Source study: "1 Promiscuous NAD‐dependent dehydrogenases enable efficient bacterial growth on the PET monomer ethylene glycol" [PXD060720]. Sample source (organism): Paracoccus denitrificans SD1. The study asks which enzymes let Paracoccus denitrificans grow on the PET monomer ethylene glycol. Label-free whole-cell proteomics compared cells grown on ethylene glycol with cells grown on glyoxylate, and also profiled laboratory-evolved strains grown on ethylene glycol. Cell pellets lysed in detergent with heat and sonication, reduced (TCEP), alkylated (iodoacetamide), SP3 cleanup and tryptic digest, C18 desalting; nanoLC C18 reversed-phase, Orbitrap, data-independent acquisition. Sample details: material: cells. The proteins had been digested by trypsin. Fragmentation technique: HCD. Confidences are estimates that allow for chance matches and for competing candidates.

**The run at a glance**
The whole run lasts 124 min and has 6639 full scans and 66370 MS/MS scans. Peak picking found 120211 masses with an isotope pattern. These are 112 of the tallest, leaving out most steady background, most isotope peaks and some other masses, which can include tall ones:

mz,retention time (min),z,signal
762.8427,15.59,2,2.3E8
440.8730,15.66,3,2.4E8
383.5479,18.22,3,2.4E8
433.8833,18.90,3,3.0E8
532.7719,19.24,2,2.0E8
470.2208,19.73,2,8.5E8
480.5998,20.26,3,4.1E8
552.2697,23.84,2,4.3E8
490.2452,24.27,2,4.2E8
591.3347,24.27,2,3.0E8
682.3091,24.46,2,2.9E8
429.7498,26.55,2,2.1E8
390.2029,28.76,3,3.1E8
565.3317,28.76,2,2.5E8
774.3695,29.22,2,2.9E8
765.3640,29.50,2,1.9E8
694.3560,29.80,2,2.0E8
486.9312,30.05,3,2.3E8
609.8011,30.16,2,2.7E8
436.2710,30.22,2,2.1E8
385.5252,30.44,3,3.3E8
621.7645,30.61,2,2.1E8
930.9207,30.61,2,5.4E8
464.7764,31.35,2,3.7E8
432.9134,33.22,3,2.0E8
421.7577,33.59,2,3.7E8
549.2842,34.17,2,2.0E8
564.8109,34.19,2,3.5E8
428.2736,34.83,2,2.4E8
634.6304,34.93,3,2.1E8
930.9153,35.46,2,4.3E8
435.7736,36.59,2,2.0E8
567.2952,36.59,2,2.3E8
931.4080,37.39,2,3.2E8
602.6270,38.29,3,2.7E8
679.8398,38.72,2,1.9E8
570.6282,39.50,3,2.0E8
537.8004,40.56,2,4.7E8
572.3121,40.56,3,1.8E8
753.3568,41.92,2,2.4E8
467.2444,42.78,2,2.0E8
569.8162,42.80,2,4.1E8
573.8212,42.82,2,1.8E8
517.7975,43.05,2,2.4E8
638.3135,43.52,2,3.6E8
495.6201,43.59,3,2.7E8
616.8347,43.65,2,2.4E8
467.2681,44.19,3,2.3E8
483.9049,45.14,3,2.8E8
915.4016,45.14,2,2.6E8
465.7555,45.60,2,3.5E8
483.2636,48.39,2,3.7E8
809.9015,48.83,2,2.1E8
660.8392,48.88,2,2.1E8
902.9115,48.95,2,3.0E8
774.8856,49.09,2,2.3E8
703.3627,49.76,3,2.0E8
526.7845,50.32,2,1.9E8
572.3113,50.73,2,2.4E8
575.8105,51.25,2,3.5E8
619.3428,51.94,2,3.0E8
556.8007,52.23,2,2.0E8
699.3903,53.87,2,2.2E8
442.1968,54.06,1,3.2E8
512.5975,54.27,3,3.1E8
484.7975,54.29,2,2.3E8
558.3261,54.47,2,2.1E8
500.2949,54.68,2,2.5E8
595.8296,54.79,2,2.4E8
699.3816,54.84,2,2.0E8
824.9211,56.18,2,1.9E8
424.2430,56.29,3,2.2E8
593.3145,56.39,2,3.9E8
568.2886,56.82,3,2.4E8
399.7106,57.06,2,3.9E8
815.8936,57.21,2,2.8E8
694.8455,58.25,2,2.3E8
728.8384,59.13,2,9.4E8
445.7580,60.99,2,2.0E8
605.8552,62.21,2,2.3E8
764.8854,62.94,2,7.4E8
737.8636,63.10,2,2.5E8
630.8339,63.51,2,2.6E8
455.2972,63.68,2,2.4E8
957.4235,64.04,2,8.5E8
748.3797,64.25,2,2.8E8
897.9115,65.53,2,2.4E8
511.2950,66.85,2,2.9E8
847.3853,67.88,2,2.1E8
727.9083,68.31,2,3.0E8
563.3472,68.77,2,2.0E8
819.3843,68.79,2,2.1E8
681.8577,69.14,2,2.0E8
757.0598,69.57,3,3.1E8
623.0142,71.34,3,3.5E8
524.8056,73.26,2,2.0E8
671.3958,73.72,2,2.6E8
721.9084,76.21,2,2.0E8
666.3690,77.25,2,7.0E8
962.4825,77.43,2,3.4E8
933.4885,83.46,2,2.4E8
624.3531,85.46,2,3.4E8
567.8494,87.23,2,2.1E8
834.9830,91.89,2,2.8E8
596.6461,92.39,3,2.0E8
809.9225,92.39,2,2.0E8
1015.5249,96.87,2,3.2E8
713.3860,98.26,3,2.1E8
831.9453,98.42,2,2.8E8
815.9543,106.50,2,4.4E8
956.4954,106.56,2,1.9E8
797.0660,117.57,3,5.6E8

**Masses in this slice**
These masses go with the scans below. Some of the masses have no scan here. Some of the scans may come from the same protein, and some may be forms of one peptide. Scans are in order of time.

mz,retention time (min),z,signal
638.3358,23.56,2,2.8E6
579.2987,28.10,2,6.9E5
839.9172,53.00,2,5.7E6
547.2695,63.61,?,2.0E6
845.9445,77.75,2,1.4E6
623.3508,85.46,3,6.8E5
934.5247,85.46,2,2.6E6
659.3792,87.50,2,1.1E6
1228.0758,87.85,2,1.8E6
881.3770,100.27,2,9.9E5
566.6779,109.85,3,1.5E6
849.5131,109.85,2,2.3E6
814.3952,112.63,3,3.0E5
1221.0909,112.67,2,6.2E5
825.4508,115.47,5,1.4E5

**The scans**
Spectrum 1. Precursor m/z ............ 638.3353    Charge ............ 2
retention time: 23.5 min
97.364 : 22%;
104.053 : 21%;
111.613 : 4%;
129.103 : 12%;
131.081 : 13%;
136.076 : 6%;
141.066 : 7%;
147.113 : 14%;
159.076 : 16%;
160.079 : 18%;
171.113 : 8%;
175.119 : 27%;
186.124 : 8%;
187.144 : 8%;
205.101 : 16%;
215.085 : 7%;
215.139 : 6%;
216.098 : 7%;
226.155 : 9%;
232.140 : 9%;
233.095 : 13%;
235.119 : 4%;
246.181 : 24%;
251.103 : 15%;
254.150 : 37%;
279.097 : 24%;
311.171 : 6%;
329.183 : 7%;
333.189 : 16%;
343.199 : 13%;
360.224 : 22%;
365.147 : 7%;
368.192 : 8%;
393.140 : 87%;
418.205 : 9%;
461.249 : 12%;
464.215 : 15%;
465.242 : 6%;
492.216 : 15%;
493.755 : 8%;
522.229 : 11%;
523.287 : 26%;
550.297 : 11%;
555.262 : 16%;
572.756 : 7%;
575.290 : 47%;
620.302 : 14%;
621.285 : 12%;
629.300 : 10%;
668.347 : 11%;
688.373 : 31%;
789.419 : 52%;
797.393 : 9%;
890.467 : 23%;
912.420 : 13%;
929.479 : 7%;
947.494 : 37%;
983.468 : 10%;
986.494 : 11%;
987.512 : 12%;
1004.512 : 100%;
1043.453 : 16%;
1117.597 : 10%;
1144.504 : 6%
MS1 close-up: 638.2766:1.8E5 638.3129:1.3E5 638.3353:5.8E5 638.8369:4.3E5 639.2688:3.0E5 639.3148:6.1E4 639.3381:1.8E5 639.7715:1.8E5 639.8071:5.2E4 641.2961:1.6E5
Peptide: GTLGGTTLNQTGR
Match probability: 99%
Source protein: L-asparagine ABC transporter membrane protein / L-glutamine ABC transporter membrane protein / L-glutamate ABC transporter membrane protein / L-aspartate ABC transporter membrane protein (Pden_0794, A1B062)
Labelled peaks:
| m/z | ion |
|---|---|
| 175.119 | y1+ |
| 232.140 | y2+ |
| 333.189 | y3+ |
| 461.249 | y4+ |
| 575.290 | y5+ |
| 688.373 | y6+ |
| 789.419 | y7+ |
| 890.467 | y8+ |
| 947.494 | y9+ |
| 1004.512 | y10+ |
| 1117.597 | y11+ |
| 159.076 | b2+ |
| 329.183 | b4+ |
| 929.479 | y9-H2O+ |
| 465.242 | y9-H2O++ |
| 986.494 | y10-H2O+ |
| 493.755 | y10-H2O++ |
| 550.297 | y11-H2O++ |
| 141.066 | b2-H2O+ |
| 254.150 | b3-H2O+ |
| 311.171 | b4-H2O+ |
| 368.192 | b5-H2O+ |
| 131.081 | a2+ |
| 171.113 | internal LG |
| 187.144 | internal TL-CO |
| 215.139 | internal TL |
| 216.098 | internal GGT |
Probably co-isolated: MTMDELHENR [z=2] - b2+ 233.095, y3+ 418.205, y4+ 555.262, y5+ 668.347, y6+ 797.393, y7+ 912.420, y8+ 1043.453, y9+ 1144.504

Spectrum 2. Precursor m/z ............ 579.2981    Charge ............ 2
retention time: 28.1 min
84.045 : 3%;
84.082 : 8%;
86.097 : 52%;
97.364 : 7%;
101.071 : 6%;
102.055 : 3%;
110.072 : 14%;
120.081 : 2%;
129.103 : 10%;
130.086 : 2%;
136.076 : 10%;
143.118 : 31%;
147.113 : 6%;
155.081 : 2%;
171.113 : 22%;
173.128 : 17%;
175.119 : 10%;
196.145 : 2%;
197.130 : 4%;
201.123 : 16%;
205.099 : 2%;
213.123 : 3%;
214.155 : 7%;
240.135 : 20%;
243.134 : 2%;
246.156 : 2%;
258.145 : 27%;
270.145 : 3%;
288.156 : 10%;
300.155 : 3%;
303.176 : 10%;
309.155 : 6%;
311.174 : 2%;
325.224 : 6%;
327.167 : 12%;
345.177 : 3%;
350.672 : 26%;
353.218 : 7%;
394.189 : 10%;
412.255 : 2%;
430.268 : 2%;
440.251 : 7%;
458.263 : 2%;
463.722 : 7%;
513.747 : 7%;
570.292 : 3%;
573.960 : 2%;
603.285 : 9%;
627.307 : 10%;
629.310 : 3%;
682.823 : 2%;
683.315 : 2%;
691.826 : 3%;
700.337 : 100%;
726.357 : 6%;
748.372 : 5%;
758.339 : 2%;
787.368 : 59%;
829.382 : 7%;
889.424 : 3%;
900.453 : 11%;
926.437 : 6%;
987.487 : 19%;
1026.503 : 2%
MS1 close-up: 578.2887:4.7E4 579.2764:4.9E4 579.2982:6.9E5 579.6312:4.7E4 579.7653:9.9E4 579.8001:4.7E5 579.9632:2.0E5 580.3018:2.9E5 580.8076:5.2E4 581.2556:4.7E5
Peptide: GLSLSPGNEQR
Match probability: 99%
Source protein: Extracellular solute-binding protein, family 5 (Pden_0931, A1B0J8)
Labelled peaks:
| m/z | ion |
|---|---|
| 175.119 | y1+ |
| 303.176 | y2+ |
| 603.285 | y5+ |
| 700.337 | y6+ |
| 350.672 | y6++ |
| 787.368 | y7+ |
| 394.189 | y7++ |
| 900.453 | y8+ |
| 987.487 | y9+ |
| 171.113 | b2+ |
| 258.145 | b3+ |
| 458.263 | b5+ |
| 683.315 | y6-NH3+ |
| 240.135 | b3-H2O+ |
| 353.218 | b4-H2O+ |
| 440.251 | b5-H2O+ |
| 143.118 | a2+ |
| 430.268 | a5+ |
| 570.292 | precursor-H2O++ |
| 155.081 | internal PG |
| 173.128 | internal LS-CO |
| 201.123 | internal LS |
| 270.145 | internal SLS-H2O |
| 288.156 | internal SLS |
| 84.045 | imm(E-H2O) |
| 86.097 | imm(L/I) |
| 101.071 | imm(Q) |
| 102.055 | imm(E) |

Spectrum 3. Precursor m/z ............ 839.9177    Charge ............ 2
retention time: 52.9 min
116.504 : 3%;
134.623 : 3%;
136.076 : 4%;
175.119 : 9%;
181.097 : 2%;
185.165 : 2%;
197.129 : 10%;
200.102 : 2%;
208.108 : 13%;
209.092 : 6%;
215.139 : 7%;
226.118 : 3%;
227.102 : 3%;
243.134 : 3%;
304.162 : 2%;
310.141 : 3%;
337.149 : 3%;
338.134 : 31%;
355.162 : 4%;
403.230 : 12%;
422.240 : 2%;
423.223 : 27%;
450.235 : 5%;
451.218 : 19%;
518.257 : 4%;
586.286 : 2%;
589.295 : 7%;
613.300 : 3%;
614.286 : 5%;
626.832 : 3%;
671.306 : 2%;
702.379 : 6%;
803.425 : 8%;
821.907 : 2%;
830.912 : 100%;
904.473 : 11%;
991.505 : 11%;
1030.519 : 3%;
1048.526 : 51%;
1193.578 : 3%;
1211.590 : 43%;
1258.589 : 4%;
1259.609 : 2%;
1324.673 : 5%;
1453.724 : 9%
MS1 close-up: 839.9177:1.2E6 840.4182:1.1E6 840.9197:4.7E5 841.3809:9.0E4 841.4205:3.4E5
Peptide: QPEIYGSTTLADVER
Match probability: 99%
Source protein: 3-dehydroquinate dehydratase (aroQ, A1AY18)
Labelled peaks:
| m/z | ion |
|---|---|
| 175.119 | y1+ |
| 304.162 | y2+ |
| 403.230 | y3+ |
| 518.257 | y4+ |
| 589.295 | y5+ |
| 702.379 | y6+ |
| 803.425 | y7+ |
| 904.473 | y8+ |
| 991.505 | y9+ |
| 1048.526 | y10+ |
| 1211.590 | y11+ |
| 1324.673 | y12+ |
| 1453.724 | y13+ |
| 226.118 | b2+ |
| 355.162 | b3+ |
| 1030.519 | y10-H2O+ |
| 1193.578 | y11-H2O+ |
| 208.108 | b2-H2O+ |
| 209.092 | b2-NH3+ |
| 337.149 | b3-H2O+ |
| 338.134 | b3-NH3+ |
| 450.235 | b4-H2O+ |
| 451.218 | b4-NH3+ |
| 613.300 | b5-H2O+ |
| 614.286 | b5-NH3+ |
| 671.306 | b6-NH3+ |
| 1258.589 | b12-H2O+ |
| 830.912 | precursor-H2O++ |
| 197.129 | internal TL-H2O |
| 215.139 | internal TL |
| 227.102 | internal PE |
| 243.134 | internal EI |
| 136.076 | imm(Y) |

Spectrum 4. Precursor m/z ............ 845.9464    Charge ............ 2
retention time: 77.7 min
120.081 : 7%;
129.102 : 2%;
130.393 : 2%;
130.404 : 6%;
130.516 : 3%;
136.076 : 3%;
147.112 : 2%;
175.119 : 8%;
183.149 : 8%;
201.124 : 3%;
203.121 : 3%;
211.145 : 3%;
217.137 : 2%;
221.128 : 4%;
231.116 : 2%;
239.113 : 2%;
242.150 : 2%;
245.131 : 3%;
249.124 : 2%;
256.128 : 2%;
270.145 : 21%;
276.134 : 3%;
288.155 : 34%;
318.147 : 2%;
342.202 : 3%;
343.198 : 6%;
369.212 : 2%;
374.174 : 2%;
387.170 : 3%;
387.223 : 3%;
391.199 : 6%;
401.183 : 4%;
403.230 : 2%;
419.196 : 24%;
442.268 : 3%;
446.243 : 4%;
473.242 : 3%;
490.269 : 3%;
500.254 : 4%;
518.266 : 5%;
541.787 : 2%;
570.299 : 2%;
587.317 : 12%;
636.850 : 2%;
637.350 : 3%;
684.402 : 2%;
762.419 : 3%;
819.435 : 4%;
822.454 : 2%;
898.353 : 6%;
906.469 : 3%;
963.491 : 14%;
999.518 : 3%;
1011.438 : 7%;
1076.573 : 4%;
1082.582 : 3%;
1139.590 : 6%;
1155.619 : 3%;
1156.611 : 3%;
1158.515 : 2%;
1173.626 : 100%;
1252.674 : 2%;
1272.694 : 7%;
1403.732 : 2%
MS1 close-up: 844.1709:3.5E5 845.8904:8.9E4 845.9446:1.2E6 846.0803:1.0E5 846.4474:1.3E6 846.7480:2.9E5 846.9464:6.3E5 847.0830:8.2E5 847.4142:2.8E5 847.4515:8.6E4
Peptide: SSLMVPIGSGPYVIDR
Match probability: 99%
Source protein: Extracellular solute-binding protein, family 5 (Pden_0931, A1B0J8)
Labelled peaks:
| m/z | ion |
|---|---|
| 175.119 | y1+ |
| 403.230 | y3+ |
| 762.419 | y6+ |
| 819.435 | y7+ |
| 906.469 | y8+ |
| 963.491 | y9+ |
| 1076.573 | y10+ |
| 1173.626 | y11+ |
| 587.317 | y11++ |
| 1272.694 | y12+ |
| 636.850 | y12++ |
| 1403.732 | y13+ |
| 288.155 | b3+ |
| 419.196 | b4+ |
| 518.266 | b5+ |
| 473.242 | y9-H2O++ |
| 1155.619 | y11-H2O+ |
| 270.145 | b3-H2O+ |
| 401.183 | b4-H2O+ |
| 500.254 | b5-H2O+ |
| 391.199 | a4+ |
| 490.269 | a5+ |
| 183.149 | internal PI-CO |
| 201.124 | internal SL |
| 203.121 | internal MV-CO |
| 211.145 | internal PI |
| 217.137 | internal LM-CO |
| 231.116 | internal MV |
| 245.131 | internal LM |
| 318.147 | internal GPY |
| 136.076 | imm(Y) |
| 637.350 | y12++ iso1 |
Probably co-isolated: THEQSEDAIFQLGPYTFKPAMK [z=3] - y1+ 147.112, b2+ 239.113, y4+ 446.243, y7+ 822.454, b8+ 898.353, b9+ 1011.438, y10+ 1139.590, y11+ 1252.674

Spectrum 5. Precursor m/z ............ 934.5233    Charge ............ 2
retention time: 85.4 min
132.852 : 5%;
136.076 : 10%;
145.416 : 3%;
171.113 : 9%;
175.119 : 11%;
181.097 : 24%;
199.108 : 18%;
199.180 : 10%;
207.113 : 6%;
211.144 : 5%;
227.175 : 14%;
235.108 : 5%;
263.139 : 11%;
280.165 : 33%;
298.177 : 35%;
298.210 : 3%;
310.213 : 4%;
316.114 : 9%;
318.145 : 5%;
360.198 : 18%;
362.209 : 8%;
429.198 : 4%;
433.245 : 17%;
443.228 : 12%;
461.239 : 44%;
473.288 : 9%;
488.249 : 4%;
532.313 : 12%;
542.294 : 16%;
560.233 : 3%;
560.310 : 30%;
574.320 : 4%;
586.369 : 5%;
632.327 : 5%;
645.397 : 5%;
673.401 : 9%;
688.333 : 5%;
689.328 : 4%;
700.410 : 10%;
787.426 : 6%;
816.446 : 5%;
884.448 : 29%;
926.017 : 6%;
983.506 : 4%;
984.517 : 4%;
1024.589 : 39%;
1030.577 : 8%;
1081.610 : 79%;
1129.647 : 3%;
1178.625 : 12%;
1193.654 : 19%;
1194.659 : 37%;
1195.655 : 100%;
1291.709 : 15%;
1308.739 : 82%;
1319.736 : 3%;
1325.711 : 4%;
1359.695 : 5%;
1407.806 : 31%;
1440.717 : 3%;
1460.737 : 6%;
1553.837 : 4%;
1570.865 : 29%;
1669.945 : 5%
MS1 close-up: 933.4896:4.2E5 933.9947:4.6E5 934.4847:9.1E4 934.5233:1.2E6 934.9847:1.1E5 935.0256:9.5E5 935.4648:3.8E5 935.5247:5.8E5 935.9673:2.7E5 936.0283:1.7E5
Peptide: PTVYVLNGPNLNLLGQR
Match probability: 99%
Source protein: 3-dehydroquinate dehydratase (aroQ, A1AY18)
Labelled peaks:
| m/z | ion |
|---|---|
| 175.119 | y1+ |
| 360.198 | y3+ |
| 473.288 | y4+ |
| 586.369 | y5+ |
| 700.410 | y6+ |
| 1024.589 | y9+ |
| 1081.610 | y10+ |
| 1195.655 | y11+ |
| 1308.739 | y12+ |
| 1407.806 | y13+ |
| 1570.865 | y14+ |
| 1669.945 | y15+ |
| 199.108 | b2+ |
| 298.177 | b3+ |
| 461.239 | b4+ |
| 560.310 | b5+ |
| 1178.625 | y11-NH3+ |
| 1291.709 | y12-NH3+ |
| 1553.837 | y14-NH3+ |
| 181.097 | b2-H2O+ |
| 280.165 | b3-H2O+ |
| 443.228 | b4-H2O+ |
| 542.294 | b5-H2O+ |
| 171.113 | a2+ |
| 433.245 | a4+ |
| 532.313 | a5+ |
| 926.017 | precursor-NH3++ |
| 199.180 | internal LL-CO |
| 227.175 | internal LL |
| 263.139 | internal VY |
| 362.209 | internal VYV |
| 136.076 | imm(Y) |

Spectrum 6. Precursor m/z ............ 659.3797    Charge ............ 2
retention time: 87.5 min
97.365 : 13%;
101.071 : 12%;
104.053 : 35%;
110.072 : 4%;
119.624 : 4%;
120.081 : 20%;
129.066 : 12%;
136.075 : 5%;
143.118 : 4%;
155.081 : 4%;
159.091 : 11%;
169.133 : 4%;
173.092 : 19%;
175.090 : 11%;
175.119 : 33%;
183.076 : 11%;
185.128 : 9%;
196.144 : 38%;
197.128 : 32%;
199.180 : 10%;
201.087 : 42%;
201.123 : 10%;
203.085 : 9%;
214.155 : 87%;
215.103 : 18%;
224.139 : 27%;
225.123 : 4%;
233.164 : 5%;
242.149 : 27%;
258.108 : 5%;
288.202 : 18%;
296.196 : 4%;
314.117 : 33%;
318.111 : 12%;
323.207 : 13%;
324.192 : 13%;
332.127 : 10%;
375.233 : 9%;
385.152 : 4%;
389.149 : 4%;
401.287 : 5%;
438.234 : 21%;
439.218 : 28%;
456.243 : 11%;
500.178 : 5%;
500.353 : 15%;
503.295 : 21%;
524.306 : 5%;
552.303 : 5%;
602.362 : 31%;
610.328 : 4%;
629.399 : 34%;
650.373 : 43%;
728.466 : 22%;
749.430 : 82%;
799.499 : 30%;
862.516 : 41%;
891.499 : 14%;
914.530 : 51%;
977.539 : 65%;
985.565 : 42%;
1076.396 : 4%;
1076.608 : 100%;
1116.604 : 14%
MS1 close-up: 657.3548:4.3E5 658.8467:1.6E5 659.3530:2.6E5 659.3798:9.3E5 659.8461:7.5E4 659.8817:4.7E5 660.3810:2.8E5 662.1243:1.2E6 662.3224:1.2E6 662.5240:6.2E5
Peptide: QIVDIFVQSLR
Match probability: 99%
Source protein: Extracellular solute-binding protein, family 5 (Pden_0931, A1B0J8)
Labelled peaks:
| m/z | ion |
|---|---|
| 175.119 | y1+ |
| 288.202 | y2+ |
| 375.233 | y3+ |
| 503.295 | y4+ |
| 602.362 | y5+ |
| 749.430 | y6+ |
| 862.516 | y7+ |
| 977.539 | y8+ |
| 1076.608 | y9+ |
| 242.149 | b2+ |
| 456.243 | b4+ |
| 224.139 | b2-H2O+ |
| 225.123 | b2-NH3+ |
| 323.207 | b3-H2O+ |
| 324.192 | b3-NH3+ |
| 438.234 | b4-H2O+ |
| 439.218 | b4-NH3+ |
| 552.303 | b5-NH3+ |
| 101.071 | a1+ |
| 214.155 | a2+ |
| 650.373 | precursor-H2O++ |
| 201.123 | internal SL |
| 215.103 | internal VD |
| 120.081 | imm(F) |

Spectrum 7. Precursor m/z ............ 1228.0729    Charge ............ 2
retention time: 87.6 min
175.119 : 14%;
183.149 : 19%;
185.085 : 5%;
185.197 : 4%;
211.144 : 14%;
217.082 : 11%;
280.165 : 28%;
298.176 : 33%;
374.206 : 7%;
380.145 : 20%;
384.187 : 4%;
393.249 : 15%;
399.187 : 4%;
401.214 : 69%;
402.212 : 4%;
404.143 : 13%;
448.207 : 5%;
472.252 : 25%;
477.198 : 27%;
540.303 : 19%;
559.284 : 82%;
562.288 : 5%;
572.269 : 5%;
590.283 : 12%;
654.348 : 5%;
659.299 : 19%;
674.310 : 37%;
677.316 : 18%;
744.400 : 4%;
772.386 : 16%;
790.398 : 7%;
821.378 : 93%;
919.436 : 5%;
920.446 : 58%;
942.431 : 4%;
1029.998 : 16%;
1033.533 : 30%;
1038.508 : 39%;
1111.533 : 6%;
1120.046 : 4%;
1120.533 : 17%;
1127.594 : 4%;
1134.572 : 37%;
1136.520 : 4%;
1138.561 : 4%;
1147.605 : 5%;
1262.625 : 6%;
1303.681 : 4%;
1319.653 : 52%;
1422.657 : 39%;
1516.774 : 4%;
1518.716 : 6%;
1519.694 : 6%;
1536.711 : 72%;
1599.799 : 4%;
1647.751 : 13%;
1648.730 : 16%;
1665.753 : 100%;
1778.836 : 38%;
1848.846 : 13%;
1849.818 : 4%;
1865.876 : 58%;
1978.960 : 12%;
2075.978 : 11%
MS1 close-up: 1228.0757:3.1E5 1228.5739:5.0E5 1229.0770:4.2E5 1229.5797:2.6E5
Peptide: unknown

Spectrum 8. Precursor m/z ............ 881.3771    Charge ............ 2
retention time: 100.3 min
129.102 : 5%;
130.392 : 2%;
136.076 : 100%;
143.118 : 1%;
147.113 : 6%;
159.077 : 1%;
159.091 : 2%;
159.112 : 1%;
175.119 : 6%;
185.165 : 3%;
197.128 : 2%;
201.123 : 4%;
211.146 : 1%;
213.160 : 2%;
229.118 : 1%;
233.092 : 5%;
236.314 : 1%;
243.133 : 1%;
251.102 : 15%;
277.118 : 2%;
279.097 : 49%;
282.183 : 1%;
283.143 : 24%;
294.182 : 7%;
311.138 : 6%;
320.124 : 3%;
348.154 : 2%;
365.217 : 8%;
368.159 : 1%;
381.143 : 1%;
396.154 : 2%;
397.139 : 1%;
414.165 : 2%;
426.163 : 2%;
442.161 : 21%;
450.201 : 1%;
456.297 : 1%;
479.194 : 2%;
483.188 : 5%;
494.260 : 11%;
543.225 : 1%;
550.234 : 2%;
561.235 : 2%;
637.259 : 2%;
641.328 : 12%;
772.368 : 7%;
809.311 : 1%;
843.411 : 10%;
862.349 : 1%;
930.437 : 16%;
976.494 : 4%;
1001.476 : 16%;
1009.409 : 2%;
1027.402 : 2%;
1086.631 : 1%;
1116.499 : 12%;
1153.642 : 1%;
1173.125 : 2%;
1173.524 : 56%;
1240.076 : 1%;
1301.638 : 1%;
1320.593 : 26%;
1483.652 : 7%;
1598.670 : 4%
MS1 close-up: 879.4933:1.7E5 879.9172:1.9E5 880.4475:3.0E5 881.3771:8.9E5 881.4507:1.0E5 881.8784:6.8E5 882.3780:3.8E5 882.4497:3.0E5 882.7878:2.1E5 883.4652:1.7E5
Peptide: YDYFGDASAMFEAFK
Match probability: 99%
Source protein: Extracellular solute-binding protein, family 5 (Pden_0931, A1B0J8)
Labelled peaks:
| m/z | ion |
|---|---|
| 147.113 | y1+ |
| 294.182 | y2+ |
| 365.217 | y3+ |
| 494.260 | y4+ |
| 641.328 | y5+ |
| 772.368 | y6+ |
| 843.411 | y7+ |
| 930.437 | y8+ |
| 1001.476 | y9+ |
| 1116.499 | y10+ |
| 1173.524 | y11+ |
| 1320.593 | y12+ |
| 1483.652 | y13+ |
| 1598.670 | y14+ |
| 279.097 | b2+ |
| 442.161 | b3+ |
| 129.102 | y1-H2O+ |
| 251.102 | a2+ |
| 414.165 | a3+ |
| 159.077 | internal AS |
| 277.118 | internal FE |
| 283.143 | internal YF-CO |
| 311.138 | internal YF |
| 320.124 | internal FGD |
| 348.154 | internal FEA |
| 368.159 | internal YFG |
| 426.163 | internal DYF |
| 479.194 | internal AMFE |
| 483.188 | internal DYFG |
| 136.076 | imm(Y) |

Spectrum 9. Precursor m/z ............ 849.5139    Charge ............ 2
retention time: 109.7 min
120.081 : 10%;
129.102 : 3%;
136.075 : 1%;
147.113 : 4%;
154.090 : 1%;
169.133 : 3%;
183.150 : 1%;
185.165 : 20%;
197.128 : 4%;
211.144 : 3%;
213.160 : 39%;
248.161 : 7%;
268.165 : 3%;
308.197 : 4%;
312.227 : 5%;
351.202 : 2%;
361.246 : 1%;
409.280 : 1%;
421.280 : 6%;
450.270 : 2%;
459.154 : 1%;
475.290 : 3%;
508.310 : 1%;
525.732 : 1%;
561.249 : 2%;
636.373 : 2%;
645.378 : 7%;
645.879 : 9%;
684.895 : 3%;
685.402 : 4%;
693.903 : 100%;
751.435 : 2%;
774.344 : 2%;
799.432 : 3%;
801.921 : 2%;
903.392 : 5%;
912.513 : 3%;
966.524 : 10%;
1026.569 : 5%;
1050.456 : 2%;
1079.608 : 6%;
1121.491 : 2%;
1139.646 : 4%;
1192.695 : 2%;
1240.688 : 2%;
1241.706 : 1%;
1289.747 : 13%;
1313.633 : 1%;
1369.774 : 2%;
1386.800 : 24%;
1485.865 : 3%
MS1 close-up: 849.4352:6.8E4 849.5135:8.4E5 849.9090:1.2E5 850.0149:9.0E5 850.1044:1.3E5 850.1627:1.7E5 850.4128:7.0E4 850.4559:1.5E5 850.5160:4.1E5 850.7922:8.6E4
Peptide: VIVPPLISQYLNLTK
Match probability: 99%
Source protein: L-asparagine ABC transporter membrane protein / L-glutamine ABC transporter membrane protein / L-glutamate ABC transporter membrane protein / L-aspartate ABC transporter membrane protein (Pden_0794, A1B062)
Labelled peaks:
| m/z | ion |
|---|---|
| 147.113 | y1+ |
| 248.161 | y2+ |
| 361.246 | y3+ |
| 475.290 | y4+ |
| 751.435 | y6+ |
| 966.524 | y8+ |
| 1079.608 | y9+ |
| 1192.695 | y10+ |
| 1289.747 | y11+ |
| 645.378 | y11++ |
| 1386.800 | y12+ |
| 693.903 | y12++ |
| 1485.865 | y13+ |
| 213.160 | b2+ |
| 312.227 | b3+ |
| 409.280 | b4+ |
| 129.102 | y1-H2O+ |
| 636.373 | y11-H2O++ |
| 1369.774 | y12-NH3+ |
| 684.895 | y12-H2O++ |
| 185.165 | a2+ |
| 169.133 | internal VP-CO |
| 183.150 | internal PL-CO |
| 197.128 | internal VP |
| 211.144 | internal PL |
| 308.197 | internal PPL |
| 421.280 | internal PPLI |
| 508.310 | internal PPLIS |
| 136.075 | imm(Y) |
| 645.879 | y11++ iso1 |
| 685.402 | y12-H2O++ iso1 |
Probably co-isolated: HALYSSDEFAAASGLEGSPMDDLIAFHIVFGK [z=4] - y3+ 351.202, y4+ 450.270, b7+ 774.344, b9+ 1050.456, b10+ 1121.491

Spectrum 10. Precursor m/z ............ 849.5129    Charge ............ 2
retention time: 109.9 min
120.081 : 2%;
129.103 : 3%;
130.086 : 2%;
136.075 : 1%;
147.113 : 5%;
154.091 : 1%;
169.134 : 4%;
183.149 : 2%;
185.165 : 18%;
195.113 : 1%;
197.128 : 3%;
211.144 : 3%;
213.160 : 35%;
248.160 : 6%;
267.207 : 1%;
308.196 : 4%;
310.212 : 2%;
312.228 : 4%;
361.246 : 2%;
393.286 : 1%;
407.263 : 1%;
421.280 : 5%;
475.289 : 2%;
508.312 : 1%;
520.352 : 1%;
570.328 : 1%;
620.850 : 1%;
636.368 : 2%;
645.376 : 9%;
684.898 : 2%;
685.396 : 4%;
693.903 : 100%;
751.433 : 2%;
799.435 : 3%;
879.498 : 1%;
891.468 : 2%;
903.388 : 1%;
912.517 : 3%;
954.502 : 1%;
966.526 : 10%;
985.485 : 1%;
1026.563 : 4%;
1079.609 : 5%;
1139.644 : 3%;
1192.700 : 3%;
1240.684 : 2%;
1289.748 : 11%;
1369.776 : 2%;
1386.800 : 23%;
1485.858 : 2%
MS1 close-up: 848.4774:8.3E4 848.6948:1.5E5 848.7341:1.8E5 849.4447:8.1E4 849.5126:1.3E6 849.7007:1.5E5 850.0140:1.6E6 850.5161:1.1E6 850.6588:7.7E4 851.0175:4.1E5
The same precursor as scan 9 and at about the same time. Shared peaks include that scan's y8+, y9+, y10+, y11+, y11++, y12+, y12++ and y13+.
Peptide: VIVPPLISQYLNLTK
Match probability: 99%
Source protein: L-asparagine ABC transporter membrane protein / L-glutamine ABC transporter membrane protein / L-glutamate ABC transporter membrane protein / L-aspartate ABC transporter membrane protein (Pden_0794, A1B062)
Labelled peaks:
| m/z | ion |
|---|---|
| 147.113 | y1+ |
| 248.160 | y2+ |
| 361.246 | y3+ |
| 475.289 | y4+ |
| 751.433 | y6+ |
| 879.498 | y7+ |
| 966.526 | y8+ |
| 1079.609 | y9+ |
| 1192.700 | y10+ |
| 1289.748 | y11+ |
| 645.376 | y11++ |
| 1386.800 | y12+ |
| 693.903 | y12++ |
| 1485.858 | y13+ |
| 213.160 | b2+ |
| 312.228 | b3+ |
| 129.103 | y1-H2O+ |
| 130.086 | y1-NH3+ |
| 636.368 | y11-H2O++ |
| 1369.776 | y12-NH3+ |
| 684.898 | y12-H2O++ |
| 685.396 | y12-NH3++ |
| 185.165 | a2+ |
| 169.134 | internal VP-CO |
| 183.149 | internal PL-CO |
| 195.113 | internal PP |
| 197.128 | internal VP |
| 211.144 | internal PL |
| 308.196 | internal PPL |
| 310.212 | internal IVP |
| 407.263 | internal IVPP |
| 421.280 | internal PPLI |
| 508.312 | internal PPLIS |
| 136.075 | imm(Y) |

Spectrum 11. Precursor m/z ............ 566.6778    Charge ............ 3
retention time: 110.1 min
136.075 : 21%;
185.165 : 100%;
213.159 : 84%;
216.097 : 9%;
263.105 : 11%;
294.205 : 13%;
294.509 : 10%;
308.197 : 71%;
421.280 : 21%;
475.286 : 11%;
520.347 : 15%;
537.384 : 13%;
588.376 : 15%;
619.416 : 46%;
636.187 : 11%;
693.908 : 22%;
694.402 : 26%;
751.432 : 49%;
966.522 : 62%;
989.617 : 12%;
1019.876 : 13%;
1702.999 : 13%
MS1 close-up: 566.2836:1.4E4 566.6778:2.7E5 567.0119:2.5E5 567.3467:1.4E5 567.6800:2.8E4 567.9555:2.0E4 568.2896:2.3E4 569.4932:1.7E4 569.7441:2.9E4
Same neutral mass as scan 10, in a different charge state and at about the same time. Shared peaks include scan 10's b2+, y4+, y6+, y8+ and y12++.
Peptide: VIVPPLISQYLNLTK
Match probability: 99%
Source protein: L-asparagine ABC transporter membrane protein / L-glutamine ABC transporter membrane protein / L-glutamate ABC transporter membrane protein / L-aspartate ABC transporter membrane protein (Pden_0794, A1B062)
Labelled peaks:
| m/z | ion |
|---|---|
| 475.286 | y4+ |
| 588.376 | y5+ |
| 751.432 | y6+ |
| 966.522 | y8+ |
| 693.908 | y12++ |
| 213.159 | b2+ |
| 619.416 | b6+ |
| 185.165 | a2+ |
| 216.097 | internal SQ |
| 308.197 | internal PPL |
| 421.280 | internal PPLI |
| 136.075 | imm(Y) |

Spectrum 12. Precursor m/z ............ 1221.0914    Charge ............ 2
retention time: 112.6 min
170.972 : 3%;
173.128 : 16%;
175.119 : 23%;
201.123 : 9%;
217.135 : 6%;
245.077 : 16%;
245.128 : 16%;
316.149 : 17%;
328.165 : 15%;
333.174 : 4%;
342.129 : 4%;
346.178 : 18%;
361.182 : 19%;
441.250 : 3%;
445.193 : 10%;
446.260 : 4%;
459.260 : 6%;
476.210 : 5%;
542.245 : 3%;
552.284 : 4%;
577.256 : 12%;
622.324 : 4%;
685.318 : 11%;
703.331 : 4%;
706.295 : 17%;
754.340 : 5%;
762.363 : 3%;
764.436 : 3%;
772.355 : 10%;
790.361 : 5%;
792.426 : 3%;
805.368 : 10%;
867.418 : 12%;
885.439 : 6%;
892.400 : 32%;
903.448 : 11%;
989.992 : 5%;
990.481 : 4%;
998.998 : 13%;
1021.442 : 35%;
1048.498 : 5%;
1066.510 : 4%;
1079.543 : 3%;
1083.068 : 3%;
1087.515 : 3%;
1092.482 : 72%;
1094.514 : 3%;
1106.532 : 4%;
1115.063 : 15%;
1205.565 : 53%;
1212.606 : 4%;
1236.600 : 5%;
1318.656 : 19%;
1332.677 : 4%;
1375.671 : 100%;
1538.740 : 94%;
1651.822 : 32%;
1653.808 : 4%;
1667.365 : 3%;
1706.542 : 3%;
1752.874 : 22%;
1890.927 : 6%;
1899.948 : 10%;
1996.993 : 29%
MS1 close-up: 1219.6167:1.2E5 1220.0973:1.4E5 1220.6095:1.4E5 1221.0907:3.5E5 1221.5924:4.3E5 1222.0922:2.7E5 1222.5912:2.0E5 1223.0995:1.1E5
Peptide: SIDEPFTLYGLLAESVETDADR
Match probability: 99%
Source protein: Extracellular solute-binding protein, family 5 (Pden_0931, A1B0J8)
Labelled peaks:
| m/z | ion |
|---|---|
| 175.119 | y1+ |
| 361.182 | y3+ |
| 476.210 | y4+ |
| 577.256 | y5+ |
| 706.295 | y6+ |
| 805.368 | y7+ |
| 892.400 | y8+ |
| 1021.442 | y9+ |
| 1092.482 | y10+ |
| 1205.565 | y11+ |
| 1318.656 | y12+ |
| 1375.671 | y13+ |
| 1538.740 | y14+ |
| 1651.822 | y15+ |
| 1752.874 | y16+ |
| 1899.948 | y17+ |
| 1996.993 | y18+ |
| 998.998 | y18++ |
| 201.123 | b2+ |
| 316.149 | b3+ |
| 445.193 | b4+ |
| 542.245 | b5+ |
| 790.361 | b7+ |
| 903.448 | b8+ |
| 1066.510 | b9+ |
| 989.992 | y18-H2O++ |
| 990.481 | y18-NH3++ |
| 772.355 | b7-H2O+ |
| 885.439 | b8-H2O+ |
| 1048.498 | b9-H2O+ |
| 173.128 | a2+ |
| 762.363 | a7+ |
| 217.135 | internal PF-CO |
| 245.077 | internal DE |
| 245.128 | internal PF |
| 328.165 | internal PFT-H2O |
| 342.129 | internal DEP |
| 346.178 | internal PFT |
| 459.260 | internal PFTL |
| 622.324 | internal PFTLY |

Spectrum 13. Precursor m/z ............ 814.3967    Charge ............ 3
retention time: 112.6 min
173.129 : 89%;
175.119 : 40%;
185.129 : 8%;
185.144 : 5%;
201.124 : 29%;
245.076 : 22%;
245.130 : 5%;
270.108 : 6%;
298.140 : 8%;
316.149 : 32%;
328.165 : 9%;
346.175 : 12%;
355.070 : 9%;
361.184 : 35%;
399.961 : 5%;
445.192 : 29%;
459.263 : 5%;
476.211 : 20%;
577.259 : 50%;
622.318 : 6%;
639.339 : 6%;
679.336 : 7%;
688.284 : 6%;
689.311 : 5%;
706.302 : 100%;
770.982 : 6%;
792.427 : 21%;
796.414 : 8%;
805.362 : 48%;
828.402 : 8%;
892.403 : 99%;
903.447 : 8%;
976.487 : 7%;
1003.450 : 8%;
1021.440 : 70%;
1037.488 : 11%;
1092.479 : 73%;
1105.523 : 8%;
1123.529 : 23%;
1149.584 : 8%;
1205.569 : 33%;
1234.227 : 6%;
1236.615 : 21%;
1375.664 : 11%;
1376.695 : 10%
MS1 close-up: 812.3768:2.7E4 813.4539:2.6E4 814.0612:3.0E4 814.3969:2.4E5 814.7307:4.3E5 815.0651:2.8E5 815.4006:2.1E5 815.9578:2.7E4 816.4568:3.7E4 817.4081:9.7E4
Same neutral mass as scan 12, at another charge and at about the same time. Recurring here: that scan's y5+, y6+, y7+, y8+, y9+, y10+, y11+ and y13+.
Peptide: SIDEPFTLYGLLAESVETDADR
Match probability: 99%
Source protein: Extracellular solute-binding protein, family 5 (Pden_0931, A1B0J8)
Labelled peaks:
| m/z | ion |
|---|---|
| 175.119 | y1+ |
| 361.184 | y3+ |
| 476.211 | y4+ |
| 577.259 | y5+ |
| 706.302 | y6+ |
| 805.362 | y7+ |
| 892.403 | y8+ |
| 1021.440 | y9+ |
| 1092.479 | y10+ |
| 1205.569 | y11+ |
| 1375.664 | y13+ |
| 201.124 | b2+ |
| 316.149 | b3+ |
| 445.192 | b4+ |
| 689.311 | b6+ |
| 903.447 | b8+ |
| 1123.529 | b10+ |
| 1236.615 | b11+ |
| 688.284 | y6-H2O+ |
| 679.336 | y13-H2O++ |
| 298.140 | b3-H2O+ |
| 1105.523 | b10-H2O+ |
| 173.129 | a2+ |
| 185.129 | internal LA |
| 245.076 | internal DE |
| 245.130 | internal PF |
| 328.165 | internal PFT-H2O |
| 346.175 | internal PFT |
| 459.263 | internal PFTL |

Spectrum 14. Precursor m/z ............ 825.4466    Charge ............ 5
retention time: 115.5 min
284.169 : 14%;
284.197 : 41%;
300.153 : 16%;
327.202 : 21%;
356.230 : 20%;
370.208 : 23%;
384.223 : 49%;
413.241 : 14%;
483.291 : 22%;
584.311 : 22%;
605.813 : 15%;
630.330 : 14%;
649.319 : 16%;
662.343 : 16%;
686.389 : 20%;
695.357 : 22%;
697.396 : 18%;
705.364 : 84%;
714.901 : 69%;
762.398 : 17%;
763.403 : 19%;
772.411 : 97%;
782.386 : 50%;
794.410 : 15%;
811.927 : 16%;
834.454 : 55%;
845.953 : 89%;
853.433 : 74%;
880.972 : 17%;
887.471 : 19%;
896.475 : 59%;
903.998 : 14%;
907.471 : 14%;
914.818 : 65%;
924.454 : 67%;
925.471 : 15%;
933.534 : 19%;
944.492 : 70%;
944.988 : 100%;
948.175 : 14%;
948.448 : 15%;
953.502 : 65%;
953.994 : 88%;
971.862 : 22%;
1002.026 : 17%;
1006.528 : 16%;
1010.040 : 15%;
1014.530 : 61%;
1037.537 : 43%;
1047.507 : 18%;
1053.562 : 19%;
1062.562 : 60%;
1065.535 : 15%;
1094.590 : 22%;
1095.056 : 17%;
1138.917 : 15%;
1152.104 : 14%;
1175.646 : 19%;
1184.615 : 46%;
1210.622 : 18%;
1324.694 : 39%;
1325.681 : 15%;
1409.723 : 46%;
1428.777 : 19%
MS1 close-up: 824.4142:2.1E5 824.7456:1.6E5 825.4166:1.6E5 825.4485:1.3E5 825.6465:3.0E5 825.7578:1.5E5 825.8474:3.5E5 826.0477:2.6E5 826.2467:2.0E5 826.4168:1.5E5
Peptide: AQAIVINPAAFTHTSVAILDALNTFDGPVIEVHISNVHK
Match probability: 90%
Source protein: 3-dehydroquinate dehydratase (aroQ, A1AY18)
Labelled peaks:
| m/z | ion |
|---|---|
| 284.169 | y2+ |
| 584.311 | y5+ |
| 697.396 | y6+ |
| 834.454 | y7+ |
| 933.534 | y8+ |
| 1062.562 | y9+ |
| 1175.646 | y10+ |
| 686.389 | y12++ |
| 1428.777 | y13+ |
| 714.901 | y13++ |
| 772.411 | y14++ |
| 845.953 | y15++ |
| 896.475 | y16++ |
| 953.502 | y17++ |
| 1010.040 | y18++ |
| 384.223 | b4+ |
| 483.291 | b5+ |
| 763.403 | y14-H2O++ |
| 887.471 | y16-H2O++ |
| 944.492 | y17-H2O++ |
| 944.988 | y17-NH3++ |
| 356.230 | a4+ |
| 284.197 | internal AIV |
| 300.153 | internal LDA |
| 327.202 | internal VIN |
Probably co-isolated: SYTTQAQSVVPQFLAASFEMLR [z=3] - y6+ 782.386, y8+ 924.454, y9+ 1037.537, y10+ 1184.615, y12+ 1409.723

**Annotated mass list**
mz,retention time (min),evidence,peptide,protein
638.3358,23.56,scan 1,GTLGGTTLNQTGR,L-asparagine ABC transporter membrane protein / L-glutamine ABC transporter membrane protein / L-glutamate ABC transporter membrane protein / L-aspartate ABC transporter membrane protein (A1B062)
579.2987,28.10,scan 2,GLSLSPGNEQR,"Extracellular solute-binding protein, family 5 (A1B0J8)"
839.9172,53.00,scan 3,QPEIYGSTTLADVER,aroQ
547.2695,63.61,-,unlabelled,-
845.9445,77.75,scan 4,SSLMVPIGSGPYVIDR,"Extracellular solute-binding protein, family 5 (A1B0J8)"
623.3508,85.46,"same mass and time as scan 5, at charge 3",PTVYVLNGPNLNLLGQR,aroQ
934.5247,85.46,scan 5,PTVYVLNGPNLNLLGQR,aroQ
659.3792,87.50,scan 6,QIVDIFVQSLR,"Extracellular solute-binding protein, family 5 (A1B0J8)"
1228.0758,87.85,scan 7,unlabelled,-
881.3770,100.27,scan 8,YDYFGDASAMFEAFK,"Extracellular solute-binding protein, family 5 (A1B0J8)"
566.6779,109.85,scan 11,VIVPPLISQYLNLTK,L-asparagine ABC transporter membrane protein / L-glutamine ABC transporter membrane protein / L-glutamate ABC transporter membrane protein / L-aspartate ABC transporter membrane protein (A1B062)
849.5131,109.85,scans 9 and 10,VIVPPLISQYLNLTK,L-asparagine ABC transporter membrane protein / L-glutamine ABC transporter membrane protein / L-glutamate ABC transporter membrane protein / L-aspartate ABC transporter membrane protein (A1B062)
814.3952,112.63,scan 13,SIDEPFTLYGLLAESVETDADR,"Extracellular solute-binding protein, family 5 (A1B0J8)"
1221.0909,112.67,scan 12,SIDEPFTLYGLLAESVETDADR,"Extracellular solute-binding protein, family 5 (A1B0J8)"
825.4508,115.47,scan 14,AQAIVINPAAFTHTSVAILDALNTFDGPVIEVHISNVHK,aroQ

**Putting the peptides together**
- Scans 1, 9, 10 and 11: 2 peptides of L-asparagine ABC transporter membrane protein / L-glutamine ABC transporter membrane protein / L-glutamate ABC transporter membrane protein / L-aspartate ABC transporter membrane protein (Pden_0794, A1B062). These scans cover residues 341-355 and 370-382 of its 417 residues.
- Scans 2, 4, 6, 8, 12 and 13: 5 peptides of Extracellular solute-binding protein, family 5 (Pden_0931, A1B0J8). These scans cover residues 104-125, 216-231, 265-279, 465-475 and 508-518 of its 618 residues.
- Scans 3, 5 and 14: 3 peptides of 3-dehydroquinate dehydratase (aroQ, A1AY18). These scans cover residues 2-33 and 68-106 of its 144 residues.